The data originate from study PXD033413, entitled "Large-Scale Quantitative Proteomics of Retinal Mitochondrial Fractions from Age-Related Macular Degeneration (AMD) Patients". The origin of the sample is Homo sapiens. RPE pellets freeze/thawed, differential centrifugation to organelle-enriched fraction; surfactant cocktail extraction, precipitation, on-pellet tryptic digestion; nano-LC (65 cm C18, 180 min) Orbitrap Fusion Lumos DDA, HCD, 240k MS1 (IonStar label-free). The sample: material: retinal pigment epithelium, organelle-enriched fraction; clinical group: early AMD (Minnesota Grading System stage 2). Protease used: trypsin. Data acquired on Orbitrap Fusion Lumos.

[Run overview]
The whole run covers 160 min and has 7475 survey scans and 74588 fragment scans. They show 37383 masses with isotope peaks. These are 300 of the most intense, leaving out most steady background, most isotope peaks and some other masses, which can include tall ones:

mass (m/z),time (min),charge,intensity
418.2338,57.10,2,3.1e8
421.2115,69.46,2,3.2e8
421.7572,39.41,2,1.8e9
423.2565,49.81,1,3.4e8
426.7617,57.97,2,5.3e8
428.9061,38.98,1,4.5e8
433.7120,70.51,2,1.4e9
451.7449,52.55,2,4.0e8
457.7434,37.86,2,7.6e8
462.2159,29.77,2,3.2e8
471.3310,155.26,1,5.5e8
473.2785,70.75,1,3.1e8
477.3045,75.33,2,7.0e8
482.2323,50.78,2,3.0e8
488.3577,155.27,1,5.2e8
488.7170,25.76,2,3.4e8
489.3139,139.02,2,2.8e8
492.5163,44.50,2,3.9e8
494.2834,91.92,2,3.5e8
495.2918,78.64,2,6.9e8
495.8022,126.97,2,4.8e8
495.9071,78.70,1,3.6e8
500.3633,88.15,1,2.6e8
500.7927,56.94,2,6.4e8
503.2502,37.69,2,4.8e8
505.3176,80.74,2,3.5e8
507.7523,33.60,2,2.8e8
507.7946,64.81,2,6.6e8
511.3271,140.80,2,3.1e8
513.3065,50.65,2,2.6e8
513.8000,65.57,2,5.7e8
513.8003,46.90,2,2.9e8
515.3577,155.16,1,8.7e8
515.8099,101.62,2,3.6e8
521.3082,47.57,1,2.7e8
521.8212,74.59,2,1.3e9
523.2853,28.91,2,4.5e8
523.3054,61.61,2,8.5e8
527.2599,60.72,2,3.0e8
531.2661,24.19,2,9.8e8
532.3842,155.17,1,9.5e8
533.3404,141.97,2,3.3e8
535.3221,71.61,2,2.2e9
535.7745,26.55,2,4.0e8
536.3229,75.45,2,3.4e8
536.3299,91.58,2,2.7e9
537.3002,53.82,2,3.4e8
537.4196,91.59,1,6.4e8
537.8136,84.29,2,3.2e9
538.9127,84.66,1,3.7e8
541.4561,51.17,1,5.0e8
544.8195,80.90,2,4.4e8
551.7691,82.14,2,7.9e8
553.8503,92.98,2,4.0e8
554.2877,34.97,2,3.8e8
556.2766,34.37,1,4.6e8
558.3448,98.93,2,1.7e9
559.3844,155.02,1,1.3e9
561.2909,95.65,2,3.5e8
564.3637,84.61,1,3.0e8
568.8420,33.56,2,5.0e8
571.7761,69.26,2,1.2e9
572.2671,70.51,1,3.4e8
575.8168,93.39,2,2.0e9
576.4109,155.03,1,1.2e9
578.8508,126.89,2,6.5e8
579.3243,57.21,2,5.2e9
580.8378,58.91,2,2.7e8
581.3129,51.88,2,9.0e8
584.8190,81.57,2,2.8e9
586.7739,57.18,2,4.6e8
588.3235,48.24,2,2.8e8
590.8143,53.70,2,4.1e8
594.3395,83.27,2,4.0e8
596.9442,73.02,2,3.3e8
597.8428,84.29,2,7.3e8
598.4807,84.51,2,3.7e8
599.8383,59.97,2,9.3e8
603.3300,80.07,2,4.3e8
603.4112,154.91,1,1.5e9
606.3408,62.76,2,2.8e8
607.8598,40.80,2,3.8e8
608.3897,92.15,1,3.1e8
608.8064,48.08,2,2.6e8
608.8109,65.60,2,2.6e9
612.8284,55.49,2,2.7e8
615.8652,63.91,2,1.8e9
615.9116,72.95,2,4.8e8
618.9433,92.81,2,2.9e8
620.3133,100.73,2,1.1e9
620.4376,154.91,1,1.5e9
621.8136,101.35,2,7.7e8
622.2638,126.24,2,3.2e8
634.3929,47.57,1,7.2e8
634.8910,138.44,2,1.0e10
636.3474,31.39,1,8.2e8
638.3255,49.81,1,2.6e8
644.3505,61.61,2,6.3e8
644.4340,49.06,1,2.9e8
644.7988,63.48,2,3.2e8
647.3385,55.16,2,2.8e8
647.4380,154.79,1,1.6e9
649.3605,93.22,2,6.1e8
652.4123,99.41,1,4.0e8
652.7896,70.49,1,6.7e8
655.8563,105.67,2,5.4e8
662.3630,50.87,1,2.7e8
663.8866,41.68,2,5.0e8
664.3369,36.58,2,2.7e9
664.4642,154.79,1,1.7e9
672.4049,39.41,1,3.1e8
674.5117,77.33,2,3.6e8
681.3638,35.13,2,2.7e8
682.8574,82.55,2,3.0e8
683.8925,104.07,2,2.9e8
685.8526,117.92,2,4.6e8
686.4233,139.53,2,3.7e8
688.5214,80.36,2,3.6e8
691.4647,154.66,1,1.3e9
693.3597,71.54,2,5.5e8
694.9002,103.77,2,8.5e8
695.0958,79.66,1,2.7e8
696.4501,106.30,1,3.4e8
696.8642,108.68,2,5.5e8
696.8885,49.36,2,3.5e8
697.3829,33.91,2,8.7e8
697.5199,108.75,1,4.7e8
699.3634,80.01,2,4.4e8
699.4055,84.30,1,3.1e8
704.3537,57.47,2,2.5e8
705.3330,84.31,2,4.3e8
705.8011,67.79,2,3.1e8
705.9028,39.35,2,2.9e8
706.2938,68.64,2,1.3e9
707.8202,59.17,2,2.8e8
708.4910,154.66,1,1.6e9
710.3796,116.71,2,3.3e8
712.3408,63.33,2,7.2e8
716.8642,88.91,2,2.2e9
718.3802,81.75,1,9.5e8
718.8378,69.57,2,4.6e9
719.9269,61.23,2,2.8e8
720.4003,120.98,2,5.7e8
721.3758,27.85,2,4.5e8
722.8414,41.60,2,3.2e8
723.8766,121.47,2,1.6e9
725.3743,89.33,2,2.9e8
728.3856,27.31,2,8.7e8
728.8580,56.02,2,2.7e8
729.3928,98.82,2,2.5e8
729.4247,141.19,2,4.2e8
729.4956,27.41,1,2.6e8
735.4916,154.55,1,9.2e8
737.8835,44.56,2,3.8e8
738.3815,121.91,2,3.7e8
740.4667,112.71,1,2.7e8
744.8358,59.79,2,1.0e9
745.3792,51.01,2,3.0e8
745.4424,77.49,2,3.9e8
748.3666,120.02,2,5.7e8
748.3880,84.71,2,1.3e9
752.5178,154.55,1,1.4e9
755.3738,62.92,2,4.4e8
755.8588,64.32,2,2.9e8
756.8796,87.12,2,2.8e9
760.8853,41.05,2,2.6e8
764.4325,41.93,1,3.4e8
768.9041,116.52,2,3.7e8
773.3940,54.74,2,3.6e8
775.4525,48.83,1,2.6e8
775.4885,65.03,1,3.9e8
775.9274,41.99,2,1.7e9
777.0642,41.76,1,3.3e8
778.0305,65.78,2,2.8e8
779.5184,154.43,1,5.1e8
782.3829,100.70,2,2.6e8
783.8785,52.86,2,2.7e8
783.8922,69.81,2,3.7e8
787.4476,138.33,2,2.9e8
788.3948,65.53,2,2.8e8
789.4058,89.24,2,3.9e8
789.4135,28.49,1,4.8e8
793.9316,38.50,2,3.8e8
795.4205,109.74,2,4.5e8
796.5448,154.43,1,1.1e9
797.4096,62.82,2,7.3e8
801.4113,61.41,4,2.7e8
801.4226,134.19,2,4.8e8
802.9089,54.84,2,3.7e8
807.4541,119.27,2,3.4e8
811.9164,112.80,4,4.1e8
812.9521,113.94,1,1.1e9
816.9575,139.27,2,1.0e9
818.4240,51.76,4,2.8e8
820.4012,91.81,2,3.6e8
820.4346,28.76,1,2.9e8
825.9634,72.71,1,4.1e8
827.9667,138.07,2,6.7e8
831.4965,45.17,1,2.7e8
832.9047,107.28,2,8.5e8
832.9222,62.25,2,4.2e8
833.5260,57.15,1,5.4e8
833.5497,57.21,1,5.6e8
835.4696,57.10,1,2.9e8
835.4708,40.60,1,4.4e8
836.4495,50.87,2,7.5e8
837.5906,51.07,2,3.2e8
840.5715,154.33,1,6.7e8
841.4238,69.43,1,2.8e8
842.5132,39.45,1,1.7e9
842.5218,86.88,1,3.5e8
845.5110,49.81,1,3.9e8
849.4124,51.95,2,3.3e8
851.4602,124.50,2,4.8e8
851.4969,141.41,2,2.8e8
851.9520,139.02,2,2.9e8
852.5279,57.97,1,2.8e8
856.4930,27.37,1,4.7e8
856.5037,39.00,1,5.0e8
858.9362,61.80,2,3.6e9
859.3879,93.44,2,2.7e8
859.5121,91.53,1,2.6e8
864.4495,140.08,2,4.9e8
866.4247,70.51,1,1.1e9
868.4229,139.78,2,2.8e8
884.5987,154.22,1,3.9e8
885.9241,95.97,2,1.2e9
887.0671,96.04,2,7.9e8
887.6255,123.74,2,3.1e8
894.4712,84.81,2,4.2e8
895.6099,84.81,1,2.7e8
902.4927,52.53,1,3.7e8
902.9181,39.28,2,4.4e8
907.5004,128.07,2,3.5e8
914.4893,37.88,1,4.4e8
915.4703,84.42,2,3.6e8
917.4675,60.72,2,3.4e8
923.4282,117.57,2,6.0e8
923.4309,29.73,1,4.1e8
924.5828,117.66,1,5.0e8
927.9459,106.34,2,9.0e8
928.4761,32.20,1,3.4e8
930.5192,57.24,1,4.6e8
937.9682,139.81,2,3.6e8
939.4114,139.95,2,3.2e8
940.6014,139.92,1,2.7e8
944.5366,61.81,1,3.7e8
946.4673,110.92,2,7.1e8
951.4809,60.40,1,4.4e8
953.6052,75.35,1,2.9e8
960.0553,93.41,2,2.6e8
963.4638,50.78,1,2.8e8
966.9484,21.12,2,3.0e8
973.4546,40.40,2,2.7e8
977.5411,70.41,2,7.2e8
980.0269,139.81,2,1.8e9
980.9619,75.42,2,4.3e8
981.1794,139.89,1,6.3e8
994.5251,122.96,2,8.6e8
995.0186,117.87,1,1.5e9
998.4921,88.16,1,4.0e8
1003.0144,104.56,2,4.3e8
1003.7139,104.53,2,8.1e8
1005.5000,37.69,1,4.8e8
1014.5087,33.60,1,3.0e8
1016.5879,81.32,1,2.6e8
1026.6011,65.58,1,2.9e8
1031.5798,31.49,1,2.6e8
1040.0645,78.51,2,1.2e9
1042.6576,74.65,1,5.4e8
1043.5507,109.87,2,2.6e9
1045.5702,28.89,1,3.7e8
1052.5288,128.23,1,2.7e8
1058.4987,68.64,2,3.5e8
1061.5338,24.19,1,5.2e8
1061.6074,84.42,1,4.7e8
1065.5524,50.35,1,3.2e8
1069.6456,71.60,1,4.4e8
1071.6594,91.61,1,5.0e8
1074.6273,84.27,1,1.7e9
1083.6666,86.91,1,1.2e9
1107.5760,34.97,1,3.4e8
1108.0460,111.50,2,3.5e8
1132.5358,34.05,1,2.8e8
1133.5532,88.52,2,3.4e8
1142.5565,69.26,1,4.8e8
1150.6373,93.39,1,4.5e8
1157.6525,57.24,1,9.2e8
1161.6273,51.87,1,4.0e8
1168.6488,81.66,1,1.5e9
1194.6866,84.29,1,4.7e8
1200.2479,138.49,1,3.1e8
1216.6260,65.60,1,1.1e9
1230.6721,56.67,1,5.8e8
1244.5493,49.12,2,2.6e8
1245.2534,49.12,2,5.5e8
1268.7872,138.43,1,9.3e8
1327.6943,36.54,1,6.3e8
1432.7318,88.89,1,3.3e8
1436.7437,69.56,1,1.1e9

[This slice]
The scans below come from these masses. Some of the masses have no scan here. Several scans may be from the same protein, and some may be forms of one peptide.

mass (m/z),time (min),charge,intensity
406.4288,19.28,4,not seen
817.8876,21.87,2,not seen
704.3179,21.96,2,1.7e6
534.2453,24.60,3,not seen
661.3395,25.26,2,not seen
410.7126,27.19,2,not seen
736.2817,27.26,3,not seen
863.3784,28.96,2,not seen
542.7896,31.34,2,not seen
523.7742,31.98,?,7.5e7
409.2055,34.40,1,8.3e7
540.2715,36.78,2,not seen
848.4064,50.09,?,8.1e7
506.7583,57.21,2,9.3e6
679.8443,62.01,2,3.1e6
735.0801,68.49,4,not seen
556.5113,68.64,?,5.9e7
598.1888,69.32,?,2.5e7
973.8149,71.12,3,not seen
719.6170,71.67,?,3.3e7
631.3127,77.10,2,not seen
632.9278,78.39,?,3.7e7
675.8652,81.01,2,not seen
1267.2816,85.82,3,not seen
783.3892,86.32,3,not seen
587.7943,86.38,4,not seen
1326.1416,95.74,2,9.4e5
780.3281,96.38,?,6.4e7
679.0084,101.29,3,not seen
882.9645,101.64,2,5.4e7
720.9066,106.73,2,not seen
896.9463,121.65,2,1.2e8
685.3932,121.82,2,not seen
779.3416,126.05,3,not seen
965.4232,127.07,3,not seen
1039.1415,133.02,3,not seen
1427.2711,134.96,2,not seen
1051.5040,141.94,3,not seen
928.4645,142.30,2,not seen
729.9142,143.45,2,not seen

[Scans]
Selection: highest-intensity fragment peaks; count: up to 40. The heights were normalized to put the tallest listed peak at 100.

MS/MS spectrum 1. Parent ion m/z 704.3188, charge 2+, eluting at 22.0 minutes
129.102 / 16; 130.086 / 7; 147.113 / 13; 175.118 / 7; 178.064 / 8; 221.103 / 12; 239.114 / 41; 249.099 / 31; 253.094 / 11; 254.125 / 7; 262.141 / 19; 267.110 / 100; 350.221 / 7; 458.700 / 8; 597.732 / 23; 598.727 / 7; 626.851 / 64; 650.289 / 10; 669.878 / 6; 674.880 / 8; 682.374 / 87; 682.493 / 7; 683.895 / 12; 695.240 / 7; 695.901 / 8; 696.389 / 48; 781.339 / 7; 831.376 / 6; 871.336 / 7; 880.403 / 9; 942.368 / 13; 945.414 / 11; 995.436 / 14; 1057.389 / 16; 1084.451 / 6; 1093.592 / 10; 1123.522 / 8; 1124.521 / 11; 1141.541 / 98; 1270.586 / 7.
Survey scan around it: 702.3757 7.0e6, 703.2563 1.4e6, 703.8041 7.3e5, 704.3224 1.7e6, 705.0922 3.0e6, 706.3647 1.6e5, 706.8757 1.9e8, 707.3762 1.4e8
Marked peaks: y1 +K 147.113; y2 +D 262.141; y7 831.376; y8 +N 945.414; y10 +PV 1141.541; y11 +E 1270.586; b2 +HE 267.110; b8^2 458.700; y1-H2O 129.102; y1-NH3 130.086; y10-H2O 1123.522; y10-NH3 1124.521; b2-H2O 249.099; a2 239.114; internal PVNHSD 650.289
Possible peptides:
- HEPVNHSDMVDK	0.99
Protein: Unconventional myosin-VIIa (MYO7A, Q13402)

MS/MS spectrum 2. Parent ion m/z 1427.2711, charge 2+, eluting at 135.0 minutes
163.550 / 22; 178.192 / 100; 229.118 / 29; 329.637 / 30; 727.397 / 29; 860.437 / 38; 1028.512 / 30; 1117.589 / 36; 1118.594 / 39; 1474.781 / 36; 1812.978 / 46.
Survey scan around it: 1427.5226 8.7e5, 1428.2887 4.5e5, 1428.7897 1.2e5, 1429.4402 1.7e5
Marked peaks: y8 860.437; y11 +SGI 1117.589; y14 +LML 1474.781; y17 +PQL 1812.978; b2 +EV 229.118; b8 727.397; y11 isotope 1118.594
Possible peptides:
- EVILSGGAINSPQLLMLSGIGNADDLKK	0.60
Protein: Choline dehydrogenase, mitochondrial (CHDH, Q8NE62), if the peptide is right

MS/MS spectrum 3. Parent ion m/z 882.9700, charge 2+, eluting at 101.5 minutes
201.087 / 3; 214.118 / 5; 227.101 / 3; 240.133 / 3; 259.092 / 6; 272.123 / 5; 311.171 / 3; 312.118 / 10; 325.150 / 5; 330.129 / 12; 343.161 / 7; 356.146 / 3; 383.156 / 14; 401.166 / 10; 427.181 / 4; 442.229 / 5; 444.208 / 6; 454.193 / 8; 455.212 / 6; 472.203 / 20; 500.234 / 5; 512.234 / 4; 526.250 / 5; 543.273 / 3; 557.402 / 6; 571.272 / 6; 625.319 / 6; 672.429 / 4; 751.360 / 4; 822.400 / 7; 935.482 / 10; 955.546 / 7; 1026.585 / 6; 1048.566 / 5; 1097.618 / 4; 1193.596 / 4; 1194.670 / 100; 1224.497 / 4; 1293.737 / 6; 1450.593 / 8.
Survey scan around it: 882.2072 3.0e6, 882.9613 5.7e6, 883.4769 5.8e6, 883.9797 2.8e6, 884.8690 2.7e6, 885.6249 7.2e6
Marked peaks: y5 557.402; y6 +D 672.429; y9 +APD 955.546; y10 +A 1026.585; y11 +A 1097.618; y12 +P 1194.670; y13 +V 1293.737; b2 +EE 259.092; b3 +A 330.129; b4 +A 401.166; b5 +A 472.203; b6 +V 571.272; b3-H2O 312.118; b4-H2O 383.156; b5-H2O 454.193; a5 444.208; a6 543.273; internal EA 201.087; internal AAA 214.118; internal PAA 240.133; internal EAA 272.123; internal PAAA 311.171; internal EAAA 343.161; internal PDDLA 512.234; internal PDDLAL 625.319
Possible peptides:
- EEAAAVPAAAPDDLALLK	0.99
Protein: Protein LYRIC (MTDH, Q86UE4)

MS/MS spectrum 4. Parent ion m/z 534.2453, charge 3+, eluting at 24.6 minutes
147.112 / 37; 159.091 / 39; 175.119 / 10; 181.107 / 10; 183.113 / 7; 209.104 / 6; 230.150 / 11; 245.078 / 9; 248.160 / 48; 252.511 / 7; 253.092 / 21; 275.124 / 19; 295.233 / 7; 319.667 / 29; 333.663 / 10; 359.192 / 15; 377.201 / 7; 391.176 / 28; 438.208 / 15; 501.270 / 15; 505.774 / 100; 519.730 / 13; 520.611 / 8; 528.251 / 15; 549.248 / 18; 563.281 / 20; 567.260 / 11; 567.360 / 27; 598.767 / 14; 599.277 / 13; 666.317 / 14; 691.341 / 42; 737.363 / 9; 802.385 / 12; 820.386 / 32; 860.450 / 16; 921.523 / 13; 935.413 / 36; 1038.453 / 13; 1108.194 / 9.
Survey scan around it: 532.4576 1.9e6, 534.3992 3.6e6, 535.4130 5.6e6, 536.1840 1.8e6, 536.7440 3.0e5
Marked peaks: y1 +K 147.112; y2 +T 248.160; y3 +E 377.201; y4 +W 563.281; y6 +GA 691.341; y7 +E 820.386; y8 +D 935.413; b2 +HD 253.092; b4 +GK 438.208; b5 +E 567.260; b6 +V 666.317; b6^2 333.663; b7^2 +D 391.176; b10 +EGA 1038.453; b10^2 519.730; y2-H2O 230.150; y3-H2O 359.192; y7-H2O 802.385; b5-H2O 549.248; b5-H2O^2 275.124; precursor-H2O^3 528.251; internal DE 245.078; imm. W 159.091
Possible peptides:
- HDGKEVDEGAWETK	0.99
Protein: Protein LYRIC (MTDH, Q86UE4)

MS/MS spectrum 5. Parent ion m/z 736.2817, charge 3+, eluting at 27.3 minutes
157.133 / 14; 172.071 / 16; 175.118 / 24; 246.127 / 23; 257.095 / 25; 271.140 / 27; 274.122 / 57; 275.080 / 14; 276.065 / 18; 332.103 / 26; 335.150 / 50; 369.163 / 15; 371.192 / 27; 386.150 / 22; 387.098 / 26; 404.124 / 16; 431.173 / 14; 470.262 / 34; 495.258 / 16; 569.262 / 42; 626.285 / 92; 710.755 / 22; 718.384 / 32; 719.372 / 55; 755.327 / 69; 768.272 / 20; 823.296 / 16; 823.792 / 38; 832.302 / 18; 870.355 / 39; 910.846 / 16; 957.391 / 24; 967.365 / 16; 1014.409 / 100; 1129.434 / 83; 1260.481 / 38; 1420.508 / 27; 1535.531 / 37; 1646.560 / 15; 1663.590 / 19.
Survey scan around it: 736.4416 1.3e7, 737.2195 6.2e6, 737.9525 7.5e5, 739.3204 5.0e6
Marked peaks: y1 +R 175.118; y2 +C[Carbamidomethyl] 335.150; y4 +PH 569.262; y5 +G 626.285; y6 +E 755.327; y7 +D 870.355; y8 +S 957.391; y9 +G 1014.409; y10 +D 1129.434; y11 +M 1260.481; y12 +C[Carbamidomethyl] 1420.508; y12^2 710.755; y13 +D 1535.531; y13^2 768.272; y14 +Q 1663.590; y14^2 832.302; y17^2 +NGV 967.365; b2 +LC[Carbamidomethyl] 274.122; y6-H2O^2 369.163; y14-NH3 1646.560; y14-H2O^2 823.296; y14-NH3^2 823.792; a2 246.127; internal NG 172.071; internal NGV 271.140; internal C[Carbamidomethyl]N 275.080; internal DC[Carbamidomethyl] 276.065; internal C[Carbamidomethyl]NG 332.103; internal QDC[Carbamidomethyl] 404.124; internal C[Carbamidomethyl]NGV 431.173
Possible peptides:
- LC[Carbamidomethyl]NGVQDC[Carbamidomethyl]MDGSDEGPHC[Carbamidomethyl]R	0.99
Protein: Prolow-density lipoprotein receptor-related protein 1 (LRP1, Q07954)

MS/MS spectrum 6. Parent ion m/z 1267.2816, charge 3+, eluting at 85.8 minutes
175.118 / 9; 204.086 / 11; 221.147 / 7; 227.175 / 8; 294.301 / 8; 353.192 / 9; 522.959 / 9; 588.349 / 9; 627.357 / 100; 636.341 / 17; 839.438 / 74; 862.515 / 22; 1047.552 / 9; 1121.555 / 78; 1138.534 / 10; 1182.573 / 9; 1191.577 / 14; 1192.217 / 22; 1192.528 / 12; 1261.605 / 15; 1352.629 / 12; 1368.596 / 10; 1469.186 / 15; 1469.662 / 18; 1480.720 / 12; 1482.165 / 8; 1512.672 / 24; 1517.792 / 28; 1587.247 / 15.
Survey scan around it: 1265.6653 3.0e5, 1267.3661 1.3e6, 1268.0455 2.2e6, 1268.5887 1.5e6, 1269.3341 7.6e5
Marked peaks: y1 +R 175.118; y5 627.357; y7 +PD 839.438; y10 +EVD 1182.573; b2 +IL 227.175; b8 862.515; b26^2 1480.720; internal SHK 353.192
Possible peptides:
- ILPSVSHKPFESIDEGQVTHNWDEVDPDPNQLR isolated at M+1	0.60
Protein: Homogentisate 1,2-dioxygenase (HGD, Q93099), if the peptide is right

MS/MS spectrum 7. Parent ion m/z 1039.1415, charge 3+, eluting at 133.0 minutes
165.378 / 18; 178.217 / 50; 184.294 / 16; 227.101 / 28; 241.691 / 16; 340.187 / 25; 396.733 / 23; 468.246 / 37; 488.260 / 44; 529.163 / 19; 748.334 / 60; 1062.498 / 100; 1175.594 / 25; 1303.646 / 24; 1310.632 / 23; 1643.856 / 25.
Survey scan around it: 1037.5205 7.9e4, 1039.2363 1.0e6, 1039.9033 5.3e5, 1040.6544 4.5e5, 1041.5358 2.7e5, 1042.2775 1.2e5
Marked peaks: y4 488.260; y6 +ME 748.334; y9 +TNV 1062.498; y10 +I 1175.594; y11 +Q 1303.646; internal PE 227.101; internal PEL 340.187; internal PELQ 468.246
Possible peptides:
- EEVLQYC[Carbamidomethyl]QEMYPELQITNVMEANQR	0.60
Protein: Amyloid beta precursor like protein 2 (APLP2, Q06481), if the peptide is right

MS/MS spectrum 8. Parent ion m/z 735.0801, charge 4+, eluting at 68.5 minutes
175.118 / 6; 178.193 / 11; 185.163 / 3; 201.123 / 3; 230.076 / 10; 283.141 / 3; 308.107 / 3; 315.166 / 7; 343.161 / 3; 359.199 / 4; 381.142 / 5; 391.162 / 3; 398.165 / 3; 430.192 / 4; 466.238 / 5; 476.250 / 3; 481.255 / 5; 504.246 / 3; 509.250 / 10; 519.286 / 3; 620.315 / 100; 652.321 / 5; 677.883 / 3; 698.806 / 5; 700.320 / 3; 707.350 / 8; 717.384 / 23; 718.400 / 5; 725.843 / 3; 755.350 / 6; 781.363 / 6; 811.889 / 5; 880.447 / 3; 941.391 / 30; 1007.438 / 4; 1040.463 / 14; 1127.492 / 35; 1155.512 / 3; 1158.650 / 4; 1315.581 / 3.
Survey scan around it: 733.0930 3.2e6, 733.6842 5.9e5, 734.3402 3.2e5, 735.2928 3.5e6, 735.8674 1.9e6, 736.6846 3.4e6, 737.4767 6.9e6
Marked peaks: y1 +R 175.118; y5 519.286; y7 +PT 717.384; y7^2 359.199; y8 +Y 880.447; y9 +C[Carbamidomethyl] 1040.463; y10 +D 1155.512; b5 700.320; b12^2 698.806; b13^2 +L 755.350; b14^2 +L 811.889; internal GSPT 343.161
Possible peptides:
- ENHYRPPGSPTC[Carbamidomethyl]LLC[Carbamidomethyl]DC[Carbamidomethyl]YPTGSLSR	0.90
Protein: Cadherin EGF LAG seven-pass G-type receptor 2 (CELSR2, Q9HCU4)

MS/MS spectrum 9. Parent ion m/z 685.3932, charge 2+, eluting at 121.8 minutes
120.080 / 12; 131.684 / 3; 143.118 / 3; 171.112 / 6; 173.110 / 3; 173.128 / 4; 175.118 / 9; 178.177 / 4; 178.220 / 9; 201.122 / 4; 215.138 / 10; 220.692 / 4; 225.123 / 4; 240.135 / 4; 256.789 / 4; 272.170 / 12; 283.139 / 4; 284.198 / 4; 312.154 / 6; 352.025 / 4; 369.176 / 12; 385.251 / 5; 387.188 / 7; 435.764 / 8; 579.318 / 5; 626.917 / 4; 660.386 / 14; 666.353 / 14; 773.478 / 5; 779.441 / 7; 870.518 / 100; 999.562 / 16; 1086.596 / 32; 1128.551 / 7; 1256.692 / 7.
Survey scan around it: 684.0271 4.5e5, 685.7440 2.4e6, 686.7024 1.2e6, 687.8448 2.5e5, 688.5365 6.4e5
Marked peaks: y1 +R 175.118; y2 +P 272.170; y3 +L 385.251; y5 +FQ 660.386; y6 +I 773.478; y7 +P 870.518; y7^2 435.764; y8 +E 999.562; y9 +S 1086.596; y11 +GL 1256.692; b2 +LG 171.112; b3 +L 284.198; b6-H2O 579.318; a2 143.118; internal LS-CO 173.128; internal LS 201.122; internal GLSE 387.188; imm. F 120.080
Possible peptides:
- LGLSEPIFQLPR	0.99
Protein: Mitofusin-1 (MFN1, Q8IWA4)

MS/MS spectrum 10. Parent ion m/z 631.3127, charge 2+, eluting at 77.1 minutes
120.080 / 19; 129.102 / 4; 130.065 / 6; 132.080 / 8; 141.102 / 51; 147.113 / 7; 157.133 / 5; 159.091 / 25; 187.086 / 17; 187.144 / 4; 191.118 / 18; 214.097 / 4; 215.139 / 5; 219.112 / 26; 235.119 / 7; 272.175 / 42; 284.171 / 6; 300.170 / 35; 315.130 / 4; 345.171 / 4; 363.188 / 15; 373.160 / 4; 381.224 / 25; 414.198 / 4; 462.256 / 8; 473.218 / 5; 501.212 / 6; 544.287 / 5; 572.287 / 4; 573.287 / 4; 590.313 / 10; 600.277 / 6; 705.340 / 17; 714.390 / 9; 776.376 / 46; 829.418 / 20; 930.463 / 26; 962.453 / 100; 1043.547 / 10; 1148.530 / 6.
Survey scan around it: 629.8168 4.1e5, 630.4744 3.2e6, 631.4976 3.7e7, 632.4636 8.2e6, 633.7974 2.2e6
Marked peaks: y1 +K 147.113; y3 +SE 363.188; y4 +V 462.256; y5 +Q 590.313; y6 +D 705.340; y7 +A 776.376; y8 +W 962.453; y9 +W 1148.530; b2 +LW 300.170; y1-H2O 129.102; y5-NH3 573.287; y8-NH3^2 473.218; a2 272.175; internal ADQ 315.130; internal ADQV 414.198; imm. W 159.091
Possible peptides:
- LWWADQVSEK	0.99
Protein: Prolow-density lipoprotein receptor-related protein 1 (LRP1, Q07954)

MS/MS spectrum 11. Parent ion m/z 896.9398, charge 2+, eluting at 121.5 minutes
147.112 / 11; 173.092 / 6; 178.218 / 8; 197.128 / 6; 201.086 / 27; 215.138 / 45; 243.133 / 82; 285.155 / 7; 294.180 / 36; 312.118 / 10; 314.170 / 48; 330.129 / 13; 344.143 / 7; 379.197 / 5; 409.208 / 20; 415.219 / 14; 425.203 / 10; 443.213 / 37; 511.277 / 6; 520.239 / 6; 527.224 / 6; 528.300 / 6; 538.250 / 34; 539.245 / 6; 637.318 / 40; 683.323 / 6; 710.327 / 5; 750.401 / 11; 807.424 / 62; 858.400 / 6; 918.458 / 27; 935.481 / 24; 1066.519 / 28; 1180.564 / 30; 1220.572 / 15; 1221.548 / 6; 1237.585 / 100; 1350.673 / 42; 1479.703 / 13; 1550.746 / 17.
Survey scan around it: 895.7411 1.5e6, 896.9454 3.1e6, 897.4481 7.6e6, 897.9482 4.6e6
Marked peaks: y1 +K 147.112; y2 +F 294.180; y3 +D 409.208; y4 +E 538.250; y5 +V 637.318; y6 +L 750.401; y7 +G 807.424; y8 +Q 935.481; y9 +M 1066.519; y10 +N 1180.564; y11 +G 1237.585; y12 +L 1350.673; y13 +E 1479.703; y14 +A 1550.746; b2 +LE 243.133; b3 +A 314.170; b4 +E 443.213; b8 858.400; y4-H2O 520.239; y8-NH3 918.458; b4-H2O 425.203; b7-NH3 710.327; a2 215.138; a4 415.219; internal EA-CO 173.092; internal EA 201.086; internal LGN 285.155; internal EAE-H2O 312.118; internal EAE 330.129; internal VED 344.143
Possible peptides:
- LEAELGNMQGLVEDFK	0.99
Protein: Keratin, type II cytoskeletal 8 (KRT8, P05787) (or a close relative)

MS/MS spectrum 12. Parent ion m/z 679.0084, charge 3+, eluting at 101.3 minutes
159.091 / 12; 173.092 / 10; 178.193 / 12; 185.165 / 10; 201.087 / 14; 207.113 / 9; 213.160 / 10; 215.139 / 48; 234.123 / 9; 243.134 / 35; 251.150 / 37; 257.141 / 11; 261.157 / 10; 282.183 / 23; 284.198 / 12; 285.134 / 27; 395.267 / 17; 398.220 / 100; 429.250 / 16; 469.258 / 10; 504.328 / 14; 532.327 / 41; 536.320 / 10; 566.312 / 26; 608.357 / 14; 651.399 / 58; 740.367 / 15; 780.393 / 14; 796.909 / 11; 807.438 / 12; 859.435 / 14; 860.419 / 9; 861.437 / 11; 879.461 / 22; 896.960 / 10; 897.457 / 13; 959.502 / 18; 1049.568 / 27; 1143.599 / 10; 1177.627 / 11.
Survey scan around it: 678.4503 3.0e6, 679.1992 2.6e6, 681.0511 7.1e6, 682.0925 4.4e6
Compared with scan 11, this peptide measures about 242.14 Da heavier. Recurring here: scan 11's b2. Shifted by that mass: scan 11's y2 to 536.320 (y4 here), y4 to 780.393 (y6 here), y5 to 879.461 (y7 here), y7 to 1049.568 (y9 here), y8 to 1177.627 (y10 here).
Marked peaks: y2 +NK 261.157; y4 +FK 536.320; y6 +ED 780.393; y7 +V 879.461; y9 +GL 1049.568; y10 +Q 1177.627; y13^2 +GNM 740.367; y14^2 +L 796.909; y15^2 +E 861.437; y16^2 +A 896.960; b2 +LE 243.134; a2 215.139; y16^2 isotope 897.457
Possible peptides:
- LEAELGNMQGLVEDFKNK	0.99
Protein: Keratin, type II cytoskeletal 8 (KRT8, P05787) (or a close relative)

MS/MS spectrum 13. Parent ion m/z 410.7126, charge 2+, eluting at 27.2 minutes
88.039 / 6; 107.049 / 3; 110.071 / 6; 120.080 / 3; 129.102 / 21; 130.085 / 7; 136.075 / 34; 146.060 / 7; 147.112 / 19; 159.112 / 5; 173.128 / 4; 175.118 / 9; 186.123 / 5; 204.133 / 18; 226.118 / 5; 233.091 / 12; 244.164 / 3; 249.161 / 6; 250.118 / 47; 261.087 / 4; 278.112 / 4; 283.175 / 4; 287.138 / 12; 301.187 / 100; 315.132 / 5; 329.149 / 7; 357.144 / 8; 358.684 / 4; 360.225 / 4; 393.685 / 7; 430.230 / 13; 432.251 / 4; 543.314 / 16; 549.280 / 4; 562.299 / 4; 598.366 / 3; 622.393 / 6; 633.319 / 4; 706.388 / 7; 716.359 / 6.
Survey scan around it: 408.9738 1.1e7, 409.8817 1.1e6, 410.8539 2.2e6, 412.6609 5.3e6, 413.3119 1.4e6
Marked peaks: y1 +K 147.112; y2 +G 204.133; y3 +P 301.187; y4 +E 430.230; y5 +L 543.314; y6 +Y 706.388; b2 +NY 278.112; y1-H2O 129.102; y1-NH3 130.085; y2-H2O 186.123; y3-H2O 283.175; b2-NH3 261.087; a2 250.118; imm. Y 136.075
Possible peptides:
- NYLEPGK	0.99
Protein: Sarcoplasmic/endoplasmic reticulum calcium ATPase 2 (ATP2A2, P16615)

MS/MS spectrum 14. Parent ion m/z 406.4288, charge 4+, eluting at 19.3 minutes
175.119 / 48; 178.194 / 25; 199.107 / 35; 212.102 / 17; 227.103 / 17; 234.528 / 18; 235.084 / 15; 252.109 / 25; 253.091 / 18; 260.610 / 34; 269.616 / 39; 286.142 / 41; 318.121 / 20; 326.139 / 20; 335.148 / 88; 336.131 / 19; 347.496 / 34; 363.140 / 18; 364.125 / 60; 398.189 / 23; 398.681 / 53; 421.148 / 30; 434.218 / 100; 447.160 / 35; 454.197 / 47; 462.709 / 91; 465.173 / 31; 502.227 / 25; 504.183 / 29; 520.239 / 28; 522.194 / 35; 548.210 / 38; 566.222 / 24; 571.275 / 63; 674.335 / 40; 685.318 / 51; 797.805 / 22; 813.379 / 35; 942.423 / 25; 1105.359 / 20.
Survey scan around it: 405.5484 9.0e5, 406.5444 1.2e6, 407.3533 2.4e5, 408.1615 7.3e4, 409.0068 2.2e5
Marked peaks: y1 +R 175.119; y2 +C[Carbamidomethyl] 335.148; y3 +V 434.218; y4 +H 571.275; y4^2 286.142; y5 +N 685.318; y6 +Q 813.379; y7 +E 942.423; y8^2 +P 520.239; y2-NH3 318.121; y6-NH3^2 398.681; y7-H2O^2 462.709; b3-H2O 364.125; b4-H2O 465.173; b5-H2O 566.222; internal TP 199.107; internal PE 227.103; internal NH 252.109; internal DH 253.091
Possible peptides:
- EDHTTPEQNHVC[Carbamidomethyl]R	0.99
Protein: Monocarboxylate transporter 12 (SLC16A12, Q6ZSM3)

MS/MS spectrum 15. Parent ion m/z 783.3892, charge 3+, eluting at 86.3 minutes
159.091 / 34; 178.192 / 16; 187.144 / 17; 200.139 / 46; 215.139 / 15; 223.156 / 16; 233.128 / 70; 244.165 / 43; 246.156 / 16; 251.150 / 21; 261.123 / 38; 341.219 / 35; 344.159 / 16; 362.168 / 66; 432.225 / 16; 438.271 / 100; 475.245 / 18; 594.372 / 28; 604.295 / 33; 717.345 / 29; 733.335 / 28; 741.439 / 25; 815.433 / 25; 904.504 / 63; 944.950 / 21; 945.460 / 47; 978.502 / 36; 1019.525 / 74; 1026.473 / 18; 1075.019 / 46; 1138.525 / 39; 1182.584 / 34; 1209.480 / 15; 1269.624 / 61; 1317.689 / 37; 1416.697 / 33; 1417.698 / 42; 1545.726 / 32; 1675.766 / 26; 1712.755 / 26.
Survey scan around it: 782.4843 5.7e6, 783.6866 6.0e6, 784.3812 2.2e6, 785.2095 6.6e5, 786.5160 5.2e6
Marked peaks: y2 +PK 244.165; y3 +P 341.219; y4 +P 438.271; y5 +R 594.372; y6 +F 741.439; y7 +Y 904.504; y8 +D 1019.525; y9 +Y 1182.584; y10 +S 1269.624; y11 +F 1416.697; y12 +E 1545.726; y15^2 +TLE 944.950; y16^2 +Y 1026.473; y17^2 +P 1075.019; b2 +AK 200.139; internal TL-CO 187.144; internal TL 215.139; internal PY-CO 233.128; internal PY 261.123; internal PYT-H2O 344.159; internal PYT 362.168; internal PYTLE 604.295; internal PYTLEE 733.335; y15^2 isotope 945.460; y11 isotope 1417.698
Possible peptides:
- AKPYTLEEFSYDYFRPPPK	0.99
Protein: Unconventional myosin-VIIa (MYO7A, Q13402)

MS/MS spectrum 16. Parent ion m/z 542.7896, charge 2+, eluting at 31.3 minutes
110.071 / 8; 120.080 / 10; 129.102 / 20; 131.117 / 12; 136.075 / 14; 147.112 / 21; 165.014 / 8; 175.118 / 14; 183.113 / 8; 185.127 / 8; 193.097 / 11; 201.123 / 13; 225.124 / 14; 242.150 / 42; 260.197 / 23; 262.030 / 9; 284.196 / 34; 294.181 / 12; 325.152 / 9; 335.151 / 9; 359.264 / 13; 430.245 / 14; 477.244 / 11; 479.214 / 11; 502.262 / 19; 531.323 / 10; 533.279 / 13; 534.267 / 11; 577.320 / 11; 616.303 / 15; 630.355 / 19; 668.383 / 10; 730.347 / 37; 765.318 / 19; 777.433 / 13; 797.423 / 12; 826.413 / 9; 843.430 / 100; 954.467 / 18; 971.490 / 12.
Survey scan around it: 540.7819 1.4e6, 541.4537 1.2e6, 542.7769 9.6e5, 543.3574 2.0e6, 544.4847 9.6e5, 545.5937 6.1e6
Marked peaks: y1 +R 175.118; y4 +PTE 502.262; y5 +N 616.303; y6 +N 730.347; y7 +L 843.430; y8 +Q 971.490; b2 +IQ 242.150; y8-NH3 954.467; y8-H2O^2 477.244; b2-NH3 225.124
Possible peptides:
- IQLNNPTER	0.99
Protein: Uncharacterized protein KIAA2013 (KIAA2013, Q8IYS2)

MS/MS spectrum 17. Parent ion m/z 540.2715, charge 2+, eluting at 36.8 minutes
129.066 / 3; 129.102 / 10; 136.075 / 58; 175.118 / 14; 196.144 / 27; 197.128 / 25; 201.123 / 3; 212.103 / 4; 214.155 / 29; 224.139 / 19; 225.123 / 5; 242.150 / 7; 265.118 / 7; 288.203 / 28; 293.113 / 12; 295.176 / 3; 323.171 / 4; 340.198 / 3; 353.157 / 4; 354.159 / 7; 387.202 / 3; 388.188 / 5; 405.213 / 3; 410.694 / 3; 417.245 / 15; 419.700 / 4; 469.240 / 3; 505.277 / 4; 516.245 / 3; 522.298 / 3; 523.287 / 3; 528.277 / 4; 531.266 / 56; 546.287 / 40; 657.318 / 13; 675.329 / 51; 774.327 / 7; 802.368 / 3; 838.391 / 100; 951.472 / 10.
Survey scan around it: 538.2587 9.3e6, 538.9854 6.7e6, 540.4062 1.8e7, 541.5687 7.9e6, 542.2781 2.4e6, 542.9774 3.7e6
Marked peaks: y1 +R 175.118; y2 +I 288.203; y3 +E 417.245; y4 +E 546.287; y5 +E 675.329; y6 +Y 838.391; y6^2 419.700; y7 +L 951.472; b2 +QL 242.150; b3 +Y 405.213; y4-H2O 528.277; y5-H2O 657.318; y6-H2O^2 410.694; b2-H2O 224.139; b2-NH3 225.123; b3-H2O 387.202; b3-NH3 388.188; b4-H2O 516.245; b6-H2O 774.327; a2 214.155; precursor-H2O^2 531.266; internal YE-CO 265.118; internal YE 293.113; imm. Y 136.075
Possible peptides:
- QLYEEEIR	0.99
Protein: Keratin, type II cytoskeletal 8 (KRT8, P05787) (or a close relative)

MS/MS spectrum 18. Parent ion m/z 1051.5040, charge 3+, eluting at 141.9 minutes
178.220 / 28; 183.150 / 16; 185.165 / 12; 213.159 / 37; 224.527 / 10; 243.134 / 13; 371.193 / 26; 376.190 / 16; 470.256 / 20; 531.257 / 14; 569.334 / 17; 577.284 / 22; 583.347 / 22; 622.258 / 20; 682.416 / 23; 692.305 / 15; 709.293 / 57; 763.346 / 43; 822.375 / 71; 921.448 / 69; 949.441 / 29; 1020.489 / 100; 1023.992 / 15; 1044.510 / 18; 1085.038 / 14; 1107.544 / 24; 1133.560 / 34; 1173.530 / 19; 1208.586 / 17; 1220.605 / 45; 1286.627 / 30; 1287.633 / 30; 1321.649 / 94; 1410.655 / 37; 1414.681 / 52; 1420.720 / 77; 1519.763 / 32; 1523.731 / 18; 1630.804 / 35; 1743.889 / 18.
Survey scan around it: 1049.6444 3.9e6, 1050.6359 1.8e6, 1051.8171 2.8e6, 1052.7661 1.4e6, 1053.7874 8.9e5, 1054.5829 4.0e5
Marked peaks: y3 +NSR 376.190; y5 +MD 622.258; y6 +S 709.293; y7 +L 822.375; y8 +V 921.448; y10 +SV 1107.544; y11 +T 1208.586; y13 +SD 1410.655; y14 +I 1523.731; b8 1044.510; b9 +E 1173.530; b10 +L 1286.627; b11 +Q 1414.681; internal ELQ 371.193; b10 isotope 1287.633
Possible peptides:
- [Gln->pyro-Glu]-QLYEEEIRELQSQISDTSVVLSMDNSR	0.99
Protein: Keratin, type II cytoskeletal 8 (KRT8, P05787) (or a close relative)

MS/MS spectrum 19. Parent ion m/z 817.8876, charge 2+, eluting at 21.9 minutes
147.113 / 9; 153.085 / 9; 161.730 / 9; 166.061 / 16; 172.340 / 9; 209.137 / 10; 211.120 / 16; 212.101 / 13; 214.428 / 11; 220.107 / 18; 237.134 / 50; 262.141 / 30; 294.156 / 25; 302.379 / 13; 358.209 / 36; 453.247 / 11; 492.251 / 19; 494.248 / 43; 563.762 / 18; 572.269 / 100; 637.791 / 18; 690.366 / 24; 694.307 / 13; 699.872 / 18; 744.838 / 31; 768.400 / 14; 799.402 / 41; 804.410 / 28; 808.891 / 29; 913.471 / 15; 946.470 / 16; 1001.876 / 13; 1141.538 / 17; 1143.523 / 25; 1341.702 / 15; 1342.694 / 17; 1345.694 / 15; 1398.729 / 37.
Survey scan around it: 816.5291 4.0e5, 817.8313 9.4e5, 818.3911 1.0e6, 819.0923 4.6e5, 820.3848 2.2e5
Against scan 1, this peptide measures about 227.14 Da heavier. The peaks in common include scan 1's y1, y2 and y10. Shifted by that mass, divided by the ion's charge: scan 1's b2 to 494.248 (b4 here), b8^2 to 572.269 (b10^2 here).
Marked peaks: y1 +K 147.113; y2 +D 262.141; y4 +MV 492.251; y6 +SD 694.307; y10 1141.538; b4 494.248; b6 +PV 690.366; b7 +N 804.410; b10 +HSD 1143.523; b10^2 572.269; b11^2 +M 637.791; b13^2 +VD 744.838; b2-NH3 211.120; b10-NH3^2 563.762; precursor-H2O^2 808.891
Possible peptides:
- ARHEPVNHSDMVDK	0.99
Protein: Unconventional myosin-VIIa (MYO7A, Q13402)

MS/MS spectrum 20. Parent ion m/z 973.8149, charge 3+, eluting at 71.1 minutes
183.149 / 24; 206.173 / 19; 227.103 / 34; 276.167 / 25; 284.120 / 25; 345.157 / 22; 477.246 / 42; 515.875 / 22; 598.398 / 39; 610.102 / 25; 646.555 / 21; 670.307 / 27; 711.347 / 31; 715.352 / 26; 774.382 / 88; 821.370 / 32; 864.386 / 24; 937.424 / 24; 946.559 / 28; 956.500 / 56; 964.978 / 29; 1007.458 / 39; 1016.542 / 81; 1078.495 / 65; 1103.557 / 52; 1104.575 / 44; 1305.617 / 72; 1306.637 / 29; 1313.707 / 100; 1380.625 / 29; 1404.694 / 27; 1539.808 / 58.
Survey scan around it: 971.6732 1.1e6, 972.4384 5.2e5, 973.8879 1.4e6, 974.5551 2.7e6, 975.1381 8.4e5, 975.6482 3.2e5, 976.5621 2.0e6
Marked peaks: y8 1016.542; y9 +S 1103.557; y11 +PL 1313.707; y13 +PE 1539.808; b7 711.347; b9 +PE 937.424; b13 1380.625; internal PEGKEE 670.307
Possible peptides:
- ALQSHSSPEGKEEPEPLSPELEYIPR	0.60
Protein: Isoform 2 of Probable thioesterase PNKD (PNKD, Q8N490-2) (or a close relative), if the peptide is right

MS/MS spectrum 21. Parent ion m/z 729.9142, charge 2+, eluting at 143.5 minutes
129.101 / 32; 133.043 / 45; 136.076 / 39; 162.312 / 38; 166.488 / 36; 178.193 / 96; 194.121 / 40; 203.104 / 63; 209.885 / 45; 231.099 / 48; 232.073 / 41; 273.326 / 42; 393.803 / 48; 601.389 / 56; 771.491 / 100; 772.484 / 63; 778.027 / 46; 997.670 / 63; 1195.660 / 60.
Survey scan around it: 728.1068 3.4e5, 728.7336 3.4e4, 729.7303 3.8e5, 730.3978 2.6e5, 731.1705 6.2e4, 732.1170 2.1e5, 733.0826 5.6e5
Marked peaks: y5 601.389; y7 +GL 771.491; y9 +LL 997.670; b2 +TE 231.099; y1-H2O 129.101; a2 203.104; imm. C(cam) 133.043
Possible peptides:
- TEC[Carbamidomethyl]ALLGLLLDLK	0.90
Protein: Plasma membrane calcium-transporting ATPase 1 (ATP2B1, P20020)

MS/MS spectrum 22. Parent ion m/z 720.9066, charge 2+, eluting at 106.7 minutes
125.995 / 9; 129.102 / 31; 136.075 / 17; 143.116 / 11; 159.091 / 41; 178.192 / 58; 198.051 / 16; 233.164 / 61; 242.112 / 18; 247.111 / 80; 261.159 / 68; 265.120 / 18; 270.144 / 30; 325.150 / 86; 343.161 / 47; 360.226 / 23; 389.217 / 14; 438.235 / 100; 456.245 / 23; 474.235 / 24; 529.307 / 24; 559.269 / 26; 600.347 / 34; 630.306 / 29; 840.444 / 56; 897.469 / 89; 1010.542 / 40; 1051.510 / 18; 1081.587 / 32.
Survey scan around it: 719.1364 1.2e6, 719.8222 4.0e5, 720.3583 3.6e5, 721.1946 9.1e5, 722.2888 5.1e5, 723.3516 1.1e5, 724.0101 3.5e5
Marked peaks: y5 559.269; y6 +A 630.306; y8 +PI 840.444; y9 +G 897.469; y10 +L 1010.542; y11 +A 1081.587; b2 +LF 261.159; b3 +V 360.226; y1-H2O 129.102; a2 233.164
Possible peptides:
- LFVALGPIAGPEEK	0.99
Protein: FAST kinase domain-containing protein 1, mitochondrial (FASTKD1, Q53R41)

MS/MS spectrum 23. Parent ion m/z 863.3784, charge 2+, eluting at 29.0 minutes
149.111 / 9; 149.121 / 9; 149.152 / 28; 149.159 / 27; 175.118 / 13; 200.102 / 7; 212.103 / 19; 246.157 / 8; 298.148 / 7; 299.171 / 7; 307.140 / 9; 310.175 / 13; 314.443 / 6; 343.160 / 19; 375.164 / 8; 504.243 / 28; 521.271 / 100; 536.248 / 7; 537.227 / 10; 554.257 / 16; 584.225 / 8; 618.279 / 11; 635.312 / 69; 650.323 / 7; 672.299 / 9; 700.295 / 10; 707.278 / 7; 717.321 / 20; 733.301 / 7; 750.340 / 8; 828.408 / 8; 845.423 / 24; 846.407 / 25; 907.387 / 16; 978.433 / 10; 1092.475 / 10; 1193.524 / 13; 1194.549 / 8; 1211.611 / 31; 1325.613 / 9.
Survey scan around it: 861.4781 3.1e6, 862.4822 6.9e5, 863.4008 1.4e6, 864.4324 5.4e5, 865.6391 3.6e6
Marked peaks: y1 +R 175.118; y2 +A 246.157; y6 707.278; y8 +SI 907.387; y9 +A 978.433; y10 +N 1092.475; y11 +T 1193.524
Possible peptides:
- LTSC[Carbamidomethyl]ATNASIC[Carbamidomethyl]GDEAR	0.90
Protein: Prolow-density lipoprotein receptor-related protein 1 (LRP1, Q07954)

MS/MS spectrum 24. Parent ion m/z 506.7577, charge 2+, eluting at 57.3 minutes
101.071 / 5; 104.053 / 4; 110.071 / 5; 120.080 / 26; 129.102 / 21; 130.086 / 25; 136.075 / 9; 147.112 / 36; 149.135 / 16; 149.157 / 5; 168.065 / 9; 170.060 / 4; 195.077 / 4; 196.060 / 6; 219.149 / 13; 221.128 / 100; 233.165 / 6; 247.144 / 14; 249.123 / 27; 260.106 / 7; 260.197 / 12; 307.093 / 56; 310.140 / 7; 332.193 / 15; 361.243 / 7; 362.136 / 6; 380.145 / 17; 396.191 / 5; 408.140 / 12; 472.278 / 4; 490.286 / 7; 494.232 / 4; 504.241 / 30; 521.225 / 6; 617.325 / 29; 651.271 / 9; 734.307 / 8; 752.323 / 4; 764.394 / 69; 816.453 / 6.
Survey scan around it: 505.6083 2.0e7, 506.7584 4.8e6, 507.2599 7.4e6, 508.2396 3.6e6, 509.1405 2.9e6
Marked peaks: y1 +K 147.112; y3 +GQ 332.193; y5 +GD 504.241; y6 +L 617.325; y7 +F 764.394; b2 +TF 249.123; b3 +F 396.191; y1-H2O 129.102; y1-NH3 130.086; a2 221.128; imm. Q 101.071; imm. F 120.080
Possible peptides:
- TFFLGDGQK	0.99
Protein: Polypeptide N-acetylgalactosaminyltransferase 10 (GALNT10, Q86SR1)

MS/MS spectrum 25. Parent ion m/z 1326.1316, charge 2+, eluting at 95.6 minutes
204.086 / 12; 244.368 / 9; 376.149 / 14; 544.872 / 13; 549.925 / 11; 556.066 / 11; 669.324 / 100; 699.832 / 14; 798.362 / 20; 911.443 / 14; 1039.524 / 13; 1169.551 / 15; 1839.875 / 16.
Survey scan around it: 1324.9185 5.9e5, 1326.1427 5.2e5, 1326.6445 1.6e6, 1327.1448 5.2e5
Marked peaks: y5 669.324; y6 +E 798.362; y7 +L 911.443; y8 +Q 1039.524; y15 1839.875; b12 1169.551; internal PDY 376.149
Possible peptides:
- IEGGNGNVATQQNSLEQLEPDYFK	0.90
Protein: Receptor-binding cancer antigen expressed on SiSo cells (EBAG9, O00559)

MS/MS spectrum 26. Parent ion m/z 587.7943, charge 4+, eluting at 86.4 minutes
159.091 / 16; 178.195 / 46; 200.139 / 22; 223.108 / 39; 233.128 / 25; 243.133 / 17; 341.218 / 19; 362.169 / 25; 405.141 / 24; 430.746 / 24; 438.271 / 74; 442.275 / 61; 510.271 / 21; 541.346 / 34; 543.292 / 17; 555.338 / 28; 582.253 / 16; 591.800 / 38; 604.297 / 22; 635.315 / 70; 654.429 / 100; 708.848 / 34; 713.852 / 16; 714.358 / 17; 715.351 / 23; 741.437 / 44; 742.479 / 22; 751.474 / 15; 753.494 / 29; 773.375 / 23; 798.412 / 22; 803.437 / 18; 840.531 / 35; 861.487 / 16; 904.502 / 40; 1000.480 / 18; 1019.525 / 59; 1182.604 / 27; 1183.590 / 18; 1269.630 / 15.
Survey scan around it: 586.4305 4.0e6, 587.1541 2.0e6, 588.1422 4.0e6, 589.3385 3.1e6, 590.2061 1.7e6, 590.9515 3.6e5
The same neutral mass as scan 15, at another charge and at about the same time. The peaks in common include that scan's b2, y3, y4, y6, y7, y8, y9 and y10.
Marked peaks: y3 +PPK 341.218; y4 +P 438.271; y6 +FR 741.437; y7 +Y 904.502; y8 +D 1019.525; y8^2 510.271; y9 +Y 1182.604; y9^2 591.800; y10 +S 1269.630; y10^2 635.315; y11^2 +F 708.848; y12^2 +E 773.375; b2 +AK 200.139; b7 803.437; b5-H2O 543.292; internal LE 243.133; internal PYT 362.169; internal PYTLE 604.297
Possible peptides:
- AKPYTLEEFSYDYFRPPPK	0.99
Protein: Unconventional myosin-VIIa (MYO7A, Q13402)

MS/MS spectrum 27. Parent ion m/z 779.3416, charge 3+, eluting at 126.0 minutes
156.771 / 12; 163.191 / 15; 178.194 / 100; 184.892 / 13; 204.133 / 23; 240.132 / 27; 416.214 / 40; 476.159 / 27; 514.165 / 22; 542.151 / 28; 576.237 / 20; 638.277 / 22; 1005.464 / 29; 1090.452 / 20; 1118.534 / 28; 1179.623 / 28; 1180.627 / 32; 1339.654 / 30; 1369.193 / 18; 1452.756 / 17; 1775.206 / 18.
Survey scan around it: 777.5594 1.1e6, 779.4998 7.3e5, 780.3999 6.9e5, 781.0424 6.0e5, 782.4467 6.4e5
Marked peaks: y2 +GK 204.133; y4 +PN[Deamidated] 416.214; y5 +C[Carbamidomethyl] 576.237; y10 1090.452; b3 +C[Carbamidomethyl]EW 476.159
Possible peptides:
- C[Carbamidomethyl]EWLC[Carbamidomethyl]LLSPSGPVC[Carbamidomethyl]TC[Carbamidomethyl]PN[Deamidated]GK	0.90
Protein: Prolow-density lipoprotein receptor-related protein 1 (LRP1, Q07954)

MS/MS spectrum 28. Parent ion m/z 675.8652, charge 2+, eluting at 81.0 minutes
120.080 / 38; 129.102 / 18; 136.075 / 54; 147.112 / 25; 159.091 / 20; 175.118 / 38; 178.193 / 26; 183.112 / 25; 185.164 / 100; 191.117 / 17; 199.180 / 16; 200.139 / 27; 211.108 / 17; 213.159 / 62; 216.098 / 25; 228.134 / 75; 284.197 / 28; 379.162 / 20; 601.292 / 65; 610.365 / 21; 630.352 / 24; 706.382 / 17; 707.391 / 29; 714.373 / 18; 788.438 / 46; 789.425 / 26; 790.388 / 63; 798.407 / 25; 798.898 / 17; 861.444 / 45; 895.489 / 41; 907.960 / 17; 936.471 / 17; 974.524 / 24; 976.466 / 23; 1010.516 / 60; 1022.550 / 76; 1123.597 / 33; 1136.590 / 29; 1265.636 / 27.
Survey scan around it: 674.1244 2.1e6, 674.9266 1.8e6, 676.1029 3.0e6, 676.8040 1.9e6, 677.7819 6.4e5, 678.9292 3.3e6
Marked peaks: y1 +K 147.112; y8 895.489; y9 +D 1010.516; y10 +L 1123.597; b2 +LN 228.134; y1-H2O 129.102; b2-NH3 211.108; a2 200.139; internal NYT 379.162; imm. Y 136.075
Possible peptides:
- LNLDGSNYTLLK	0.90
Protein: Prolow-density lipoprotein receptor-related protein 1 (LRP1, Q07954)
Looks chimeric with: LVAFSSGVENPHGVWAVTR/3 at m/z 676.02, with y1 175.118; b2 213.159; b3 284.197; y7 788.438; y9 1022.550; y10 1136.590; y11 1265.636

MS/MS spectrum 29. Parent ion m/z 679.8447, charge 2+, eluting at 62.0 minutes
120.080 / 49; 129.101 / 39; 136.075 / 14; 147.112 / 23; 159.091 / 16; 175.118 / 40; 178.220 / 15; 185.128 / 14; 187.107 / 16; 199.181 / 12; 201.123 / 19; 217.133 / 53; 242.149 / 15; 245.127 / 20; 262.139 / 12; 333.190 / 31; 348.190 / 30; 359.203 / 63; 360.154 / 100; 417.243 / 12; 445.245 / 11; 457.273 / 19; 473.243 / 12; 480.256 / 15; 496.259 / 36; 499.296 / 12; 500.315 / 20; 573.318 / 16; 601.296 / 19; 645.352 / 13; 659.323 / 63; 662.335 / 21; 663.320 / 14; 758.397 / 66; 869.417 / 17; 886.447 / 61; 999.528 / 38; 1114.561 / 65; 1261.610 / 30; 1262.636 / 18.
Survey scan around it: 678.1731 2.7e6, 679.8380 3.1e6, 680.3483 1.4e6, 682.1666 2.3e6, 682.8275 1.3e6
Marked peaks: y1 +R 175.118; y3 +PS 359.203; y4 +H 496.259; y5 +Y 659.323; y6 +V 758.397; y7 +Q 886.447; y8 +L 999.528; y9 +D 1114.561; b2 +PF 245.127; b3 +D 360.154; b4 +L 473.243; b5 +Q 601.296; y7-NH3 869.417; a2 217.133; a4 445.245; internal LQ 242.149; imm. F 120.080; imm. Y 136.075
Possible peptides:
- PFDLQVYHPSR	0.99
Protein: Prolow-density lipoprotein receptor-related protein 1 (LRP1, Q07954)

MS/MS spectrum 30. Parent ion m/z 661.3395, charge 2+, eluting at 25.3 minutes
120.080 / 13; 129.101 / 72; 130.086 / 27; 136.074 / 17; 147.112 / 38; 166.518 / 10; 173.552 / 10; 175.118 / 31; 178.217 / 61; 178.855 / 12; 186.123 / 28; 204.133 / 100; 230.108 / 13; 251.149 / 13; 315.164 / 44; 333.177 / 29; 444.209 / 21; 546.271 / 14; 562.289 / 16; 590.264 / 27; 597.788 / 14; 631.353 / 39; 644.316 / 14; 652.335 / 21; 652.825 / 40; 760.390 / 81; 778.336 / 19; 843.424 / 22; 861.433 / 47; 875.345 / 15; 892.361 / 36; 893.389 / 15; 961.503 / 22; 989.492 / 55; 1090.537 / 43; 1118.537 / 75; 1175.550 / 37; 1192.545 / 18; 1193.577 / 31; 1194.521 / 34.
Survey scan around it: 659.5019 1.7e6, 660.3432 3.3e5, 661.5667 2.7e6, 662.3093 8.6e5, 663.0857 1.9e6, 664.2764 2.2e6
Marked peaks: y1 +K 147.112; y2 +G 204.133; y3 +E 333.177; y5 +TQ 562.289; b5 631.353; b6 +E 760.390; b7 +T 861.433; b8 +Q 989.492; b9 +E 1118.537; b10 +G 1175.550; y1-H2O 129.101; y1-NH3 130.086; y2-H2O 186.123; y3-H2O 315.164; y4-NH3 444.209; b7-H2O 843.424; a8 961.503; a9 1090.537; precursor-H2O^2 652.335; precursor-NH3^2 652.825; imm. F 120.080
Possible peptides:
- FREVVETQEGK	0.99
Protein: Large ribosomal subunit protein mL66 (MRPS18A, Q9NVS2)

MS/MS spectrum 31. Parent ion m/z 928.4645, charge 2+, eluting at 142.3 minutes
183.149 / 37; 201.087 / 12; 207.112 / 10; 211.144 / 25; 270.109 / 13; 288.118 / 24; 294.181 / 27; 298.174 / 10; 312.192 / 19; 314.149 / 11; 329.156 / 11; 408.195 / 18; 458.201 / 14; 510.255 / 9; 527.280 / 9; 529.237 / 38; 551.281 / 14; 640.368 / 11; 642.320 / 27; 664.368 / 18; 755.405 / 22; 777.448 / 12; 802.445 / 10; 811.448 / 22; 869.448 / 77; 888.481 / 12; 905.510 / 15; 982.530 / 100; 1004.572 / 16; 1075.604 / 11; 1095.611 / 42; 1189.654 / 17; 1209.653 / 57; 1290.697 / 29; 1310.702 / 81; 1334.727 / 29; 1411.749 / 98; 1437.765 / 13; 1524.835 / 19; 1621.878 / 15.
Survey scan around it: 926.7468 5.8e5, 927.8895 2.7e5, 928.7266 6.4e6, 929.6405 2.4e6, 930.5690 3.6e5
Marked peaks: y2 +FK 294.181; y4 +EQ 551.281; y5 +L 664.368; y6 +I 777.448; y7 +Q 905.510; y8 +V 1004.572; y9 +A 1075.604; y10 +N 1189.654; y11 +T 1290.697; y12 +F 1437.765; b2 +AE 201.087; b3 +S 288.118; y7-NH3 888.481; b3-H2O 270.109
Possible peptides:
- AESMFTNAVQILEQFK	0.99
Protein: GPI ethanolamine phosphate transferase 1 (PIGN, O95427)

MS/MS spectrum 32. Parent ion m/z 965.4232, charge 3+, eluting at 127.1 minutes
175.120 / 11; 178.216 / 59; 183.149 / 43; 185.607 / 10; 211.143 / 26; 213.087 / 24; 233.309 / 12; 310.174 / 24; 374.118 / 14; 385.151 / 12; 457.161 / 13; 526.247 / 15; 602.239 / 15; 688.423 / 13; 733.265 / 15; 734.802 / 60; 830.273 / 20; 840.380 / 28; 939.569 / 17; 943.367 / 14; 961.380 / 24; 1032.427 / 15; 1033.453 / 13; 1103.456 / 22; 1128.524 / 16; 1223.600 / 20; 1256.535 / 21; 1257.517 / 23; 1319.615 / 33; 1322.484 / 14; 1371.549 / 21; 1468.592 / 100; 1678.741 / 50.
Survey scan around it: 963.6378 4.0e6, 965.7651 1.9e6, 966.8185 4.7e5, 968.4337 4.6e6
Marked peaks: y2 +YK 310.174; y4 +SE 526.247; y10 1256.535; y11 +D 1371.549; y12 +P 1468.592; y12^2 734.802; y14 +PL 1678.741; b6 733.265; b8 +LD 961.380; b9 +A 1032.427; b10 +A 1103.456; b8-H2O 943.367; internal LP-CO 183.149; internal LP 211.143; internal PD 213.087; internal EED 374.118
Possible peptides:
- EMVEEDLDAALPLPDEDEEDLSEYK	0.90
Protein: Unconventional myosin-VIIa (MYO7A, Q13402)

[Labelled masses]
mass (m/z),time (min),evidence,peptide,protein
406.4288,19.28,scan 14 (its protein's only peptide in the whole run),EDHTTPEQNHVC[Carbamidomethyl]R,SLC16A12 (rests on one peptide)
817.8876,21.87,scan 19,ARHEPVNHSDMVDK,MYO7A
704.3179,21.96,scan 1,HEPVNHSDMVDK,MYO7A
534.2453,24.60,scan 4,HDGKEVDEGAWETK,MTDH
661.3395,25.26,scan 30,FREVVETQEGK,MRPS18A
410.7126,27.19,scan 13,NYLEPGK,ATP2A2
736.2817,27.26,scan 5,LC[Carbamidomethyl]NGVQDC[Carbamidomethyl]MDGSDEGPHC[Carbamidomethyl]R,LRP1
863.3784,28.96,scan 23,LTSC[Carbamidomethyl]ATNASIC[Carbamidomethyl]GDEAR,LRP1
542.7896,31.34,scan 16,IQLNNPTER,KIAA2013
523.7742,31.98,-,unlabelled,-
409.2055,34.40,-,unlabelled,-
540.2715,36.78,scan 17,QLYEEEIR,KRT8 (or a close relative)
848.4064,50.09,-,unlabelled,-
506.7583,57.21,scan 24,TFFLGDGQK,GALNT10
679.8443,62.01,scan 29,PFDLQVYHPSR,LRP1
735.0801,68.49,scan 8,ENHYRPPGSPTC[Carbamidomethyl]LLC[Carbamidomethyl]DC[Carbamidomethyl]YPTGSLSR,CELSR2
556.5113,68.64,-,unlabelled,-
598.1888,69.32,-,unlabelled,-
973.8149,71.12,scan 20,ALQSHSSPEGKEEPEPLSPELEYIPR (uncertain),"PNKD (or a close relative), if the peptide is right"
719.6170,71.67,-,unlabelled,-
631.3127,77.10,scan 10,LWWADQVSEK,LRP1
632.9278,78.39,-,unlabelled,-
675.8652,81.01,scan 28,LNLDGSNYTLLK,LRP1
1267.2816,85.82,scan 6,ILPSVSHKPFESIDEGQVTHNWDEVDPDPNQLR isolated at M+1 (uncertain),"HGD, if the peptide is right"
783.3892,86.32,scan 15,AKPYTLEEFSYDYFRPPPK,MYO7A
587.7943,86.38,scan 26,AKPYTLEEFSYDYFRPPPK,MYO7A
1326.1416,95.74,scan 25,IEGGNGNVATQQNSLEQLEPDYFK,EBAG9
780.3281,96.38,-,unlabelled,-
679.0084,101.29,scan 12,LEAELGNMQGLVEDFKNK,KRT8 (or a close relative)
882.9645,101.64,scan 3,EEAAAVPAAAPDDLALLK,MTDH
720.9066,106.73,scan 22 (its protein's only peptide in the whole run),LFVALGPIAGPEEK,FASTKD1 (rests on one peptide)
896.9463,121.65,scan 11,LEAELGNMQGLVEDFK,KRT8 (or a close relative)
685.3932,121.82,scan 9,LGLSEPIFQLPR,MFN1
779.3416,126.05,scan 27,C[Carbamidomethyl]EWLC[Carbamidomethyl]LLSPSGPVC[Carbamidomethyl]TC[Carbamidomethyl]PN[Deamidated]GK,LRP1
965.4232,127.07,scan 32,EMVEEDLDAALPLPDEDEEDLSEYK,MYO7A
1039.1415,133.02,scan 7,EEVLQYC[Carbamidomethyl]QEMYPELQITNVMEANQR (uncertain),"APLP2, if the peptide is right"
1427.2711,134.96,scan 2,EVILSGGAINSPQLLMLSGIGNADDLKK (uncertain),"CHDH, if the peptide is right"
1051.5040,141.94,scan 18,[Gln->pyro-Glu]-QLYEEEIRELQSQISDTSVVLSMDNSR,KRT8 (or a close relative)
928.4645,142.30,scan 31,AESMFTNAVQILEQFK,PIGN
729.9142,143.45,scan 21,TEC[Carbamidomethyl]ALLGLLLDLK,ATP2B1

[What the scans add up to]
- Scans 1, 15, 19, 26 and 32: 4 peptides of Unconventional myosin-VIIa (MYO7A, Q13402). These scans cover residues 932-945, 976-1000 and 1709-1727 of its 2215 residues.
- Scans 3 and 4: 2 peptides of Protein LYRIC (MTDH, Q86UE4). These scans cover residues 90-107 and 182-195 of its 582 residues.
- Scans 5, 10, 23, 27, 28 and 29: 6 peptides of Prolow-density lipoprotein receptor-related protein 1 (LRP1, Q07954). These scans cover residues 91-109, 1522-1532, 1799-1808, 3042-3053, 3782-3797 and 4156-4175 of its 4544 residues.
- Scans 11, 12, 17 and 18: 4 peptides of Keratin, type II cytoskeletal 8 (KRT8, P05787). These scans cover residues 161-178 and 226-252 of its 483 residues.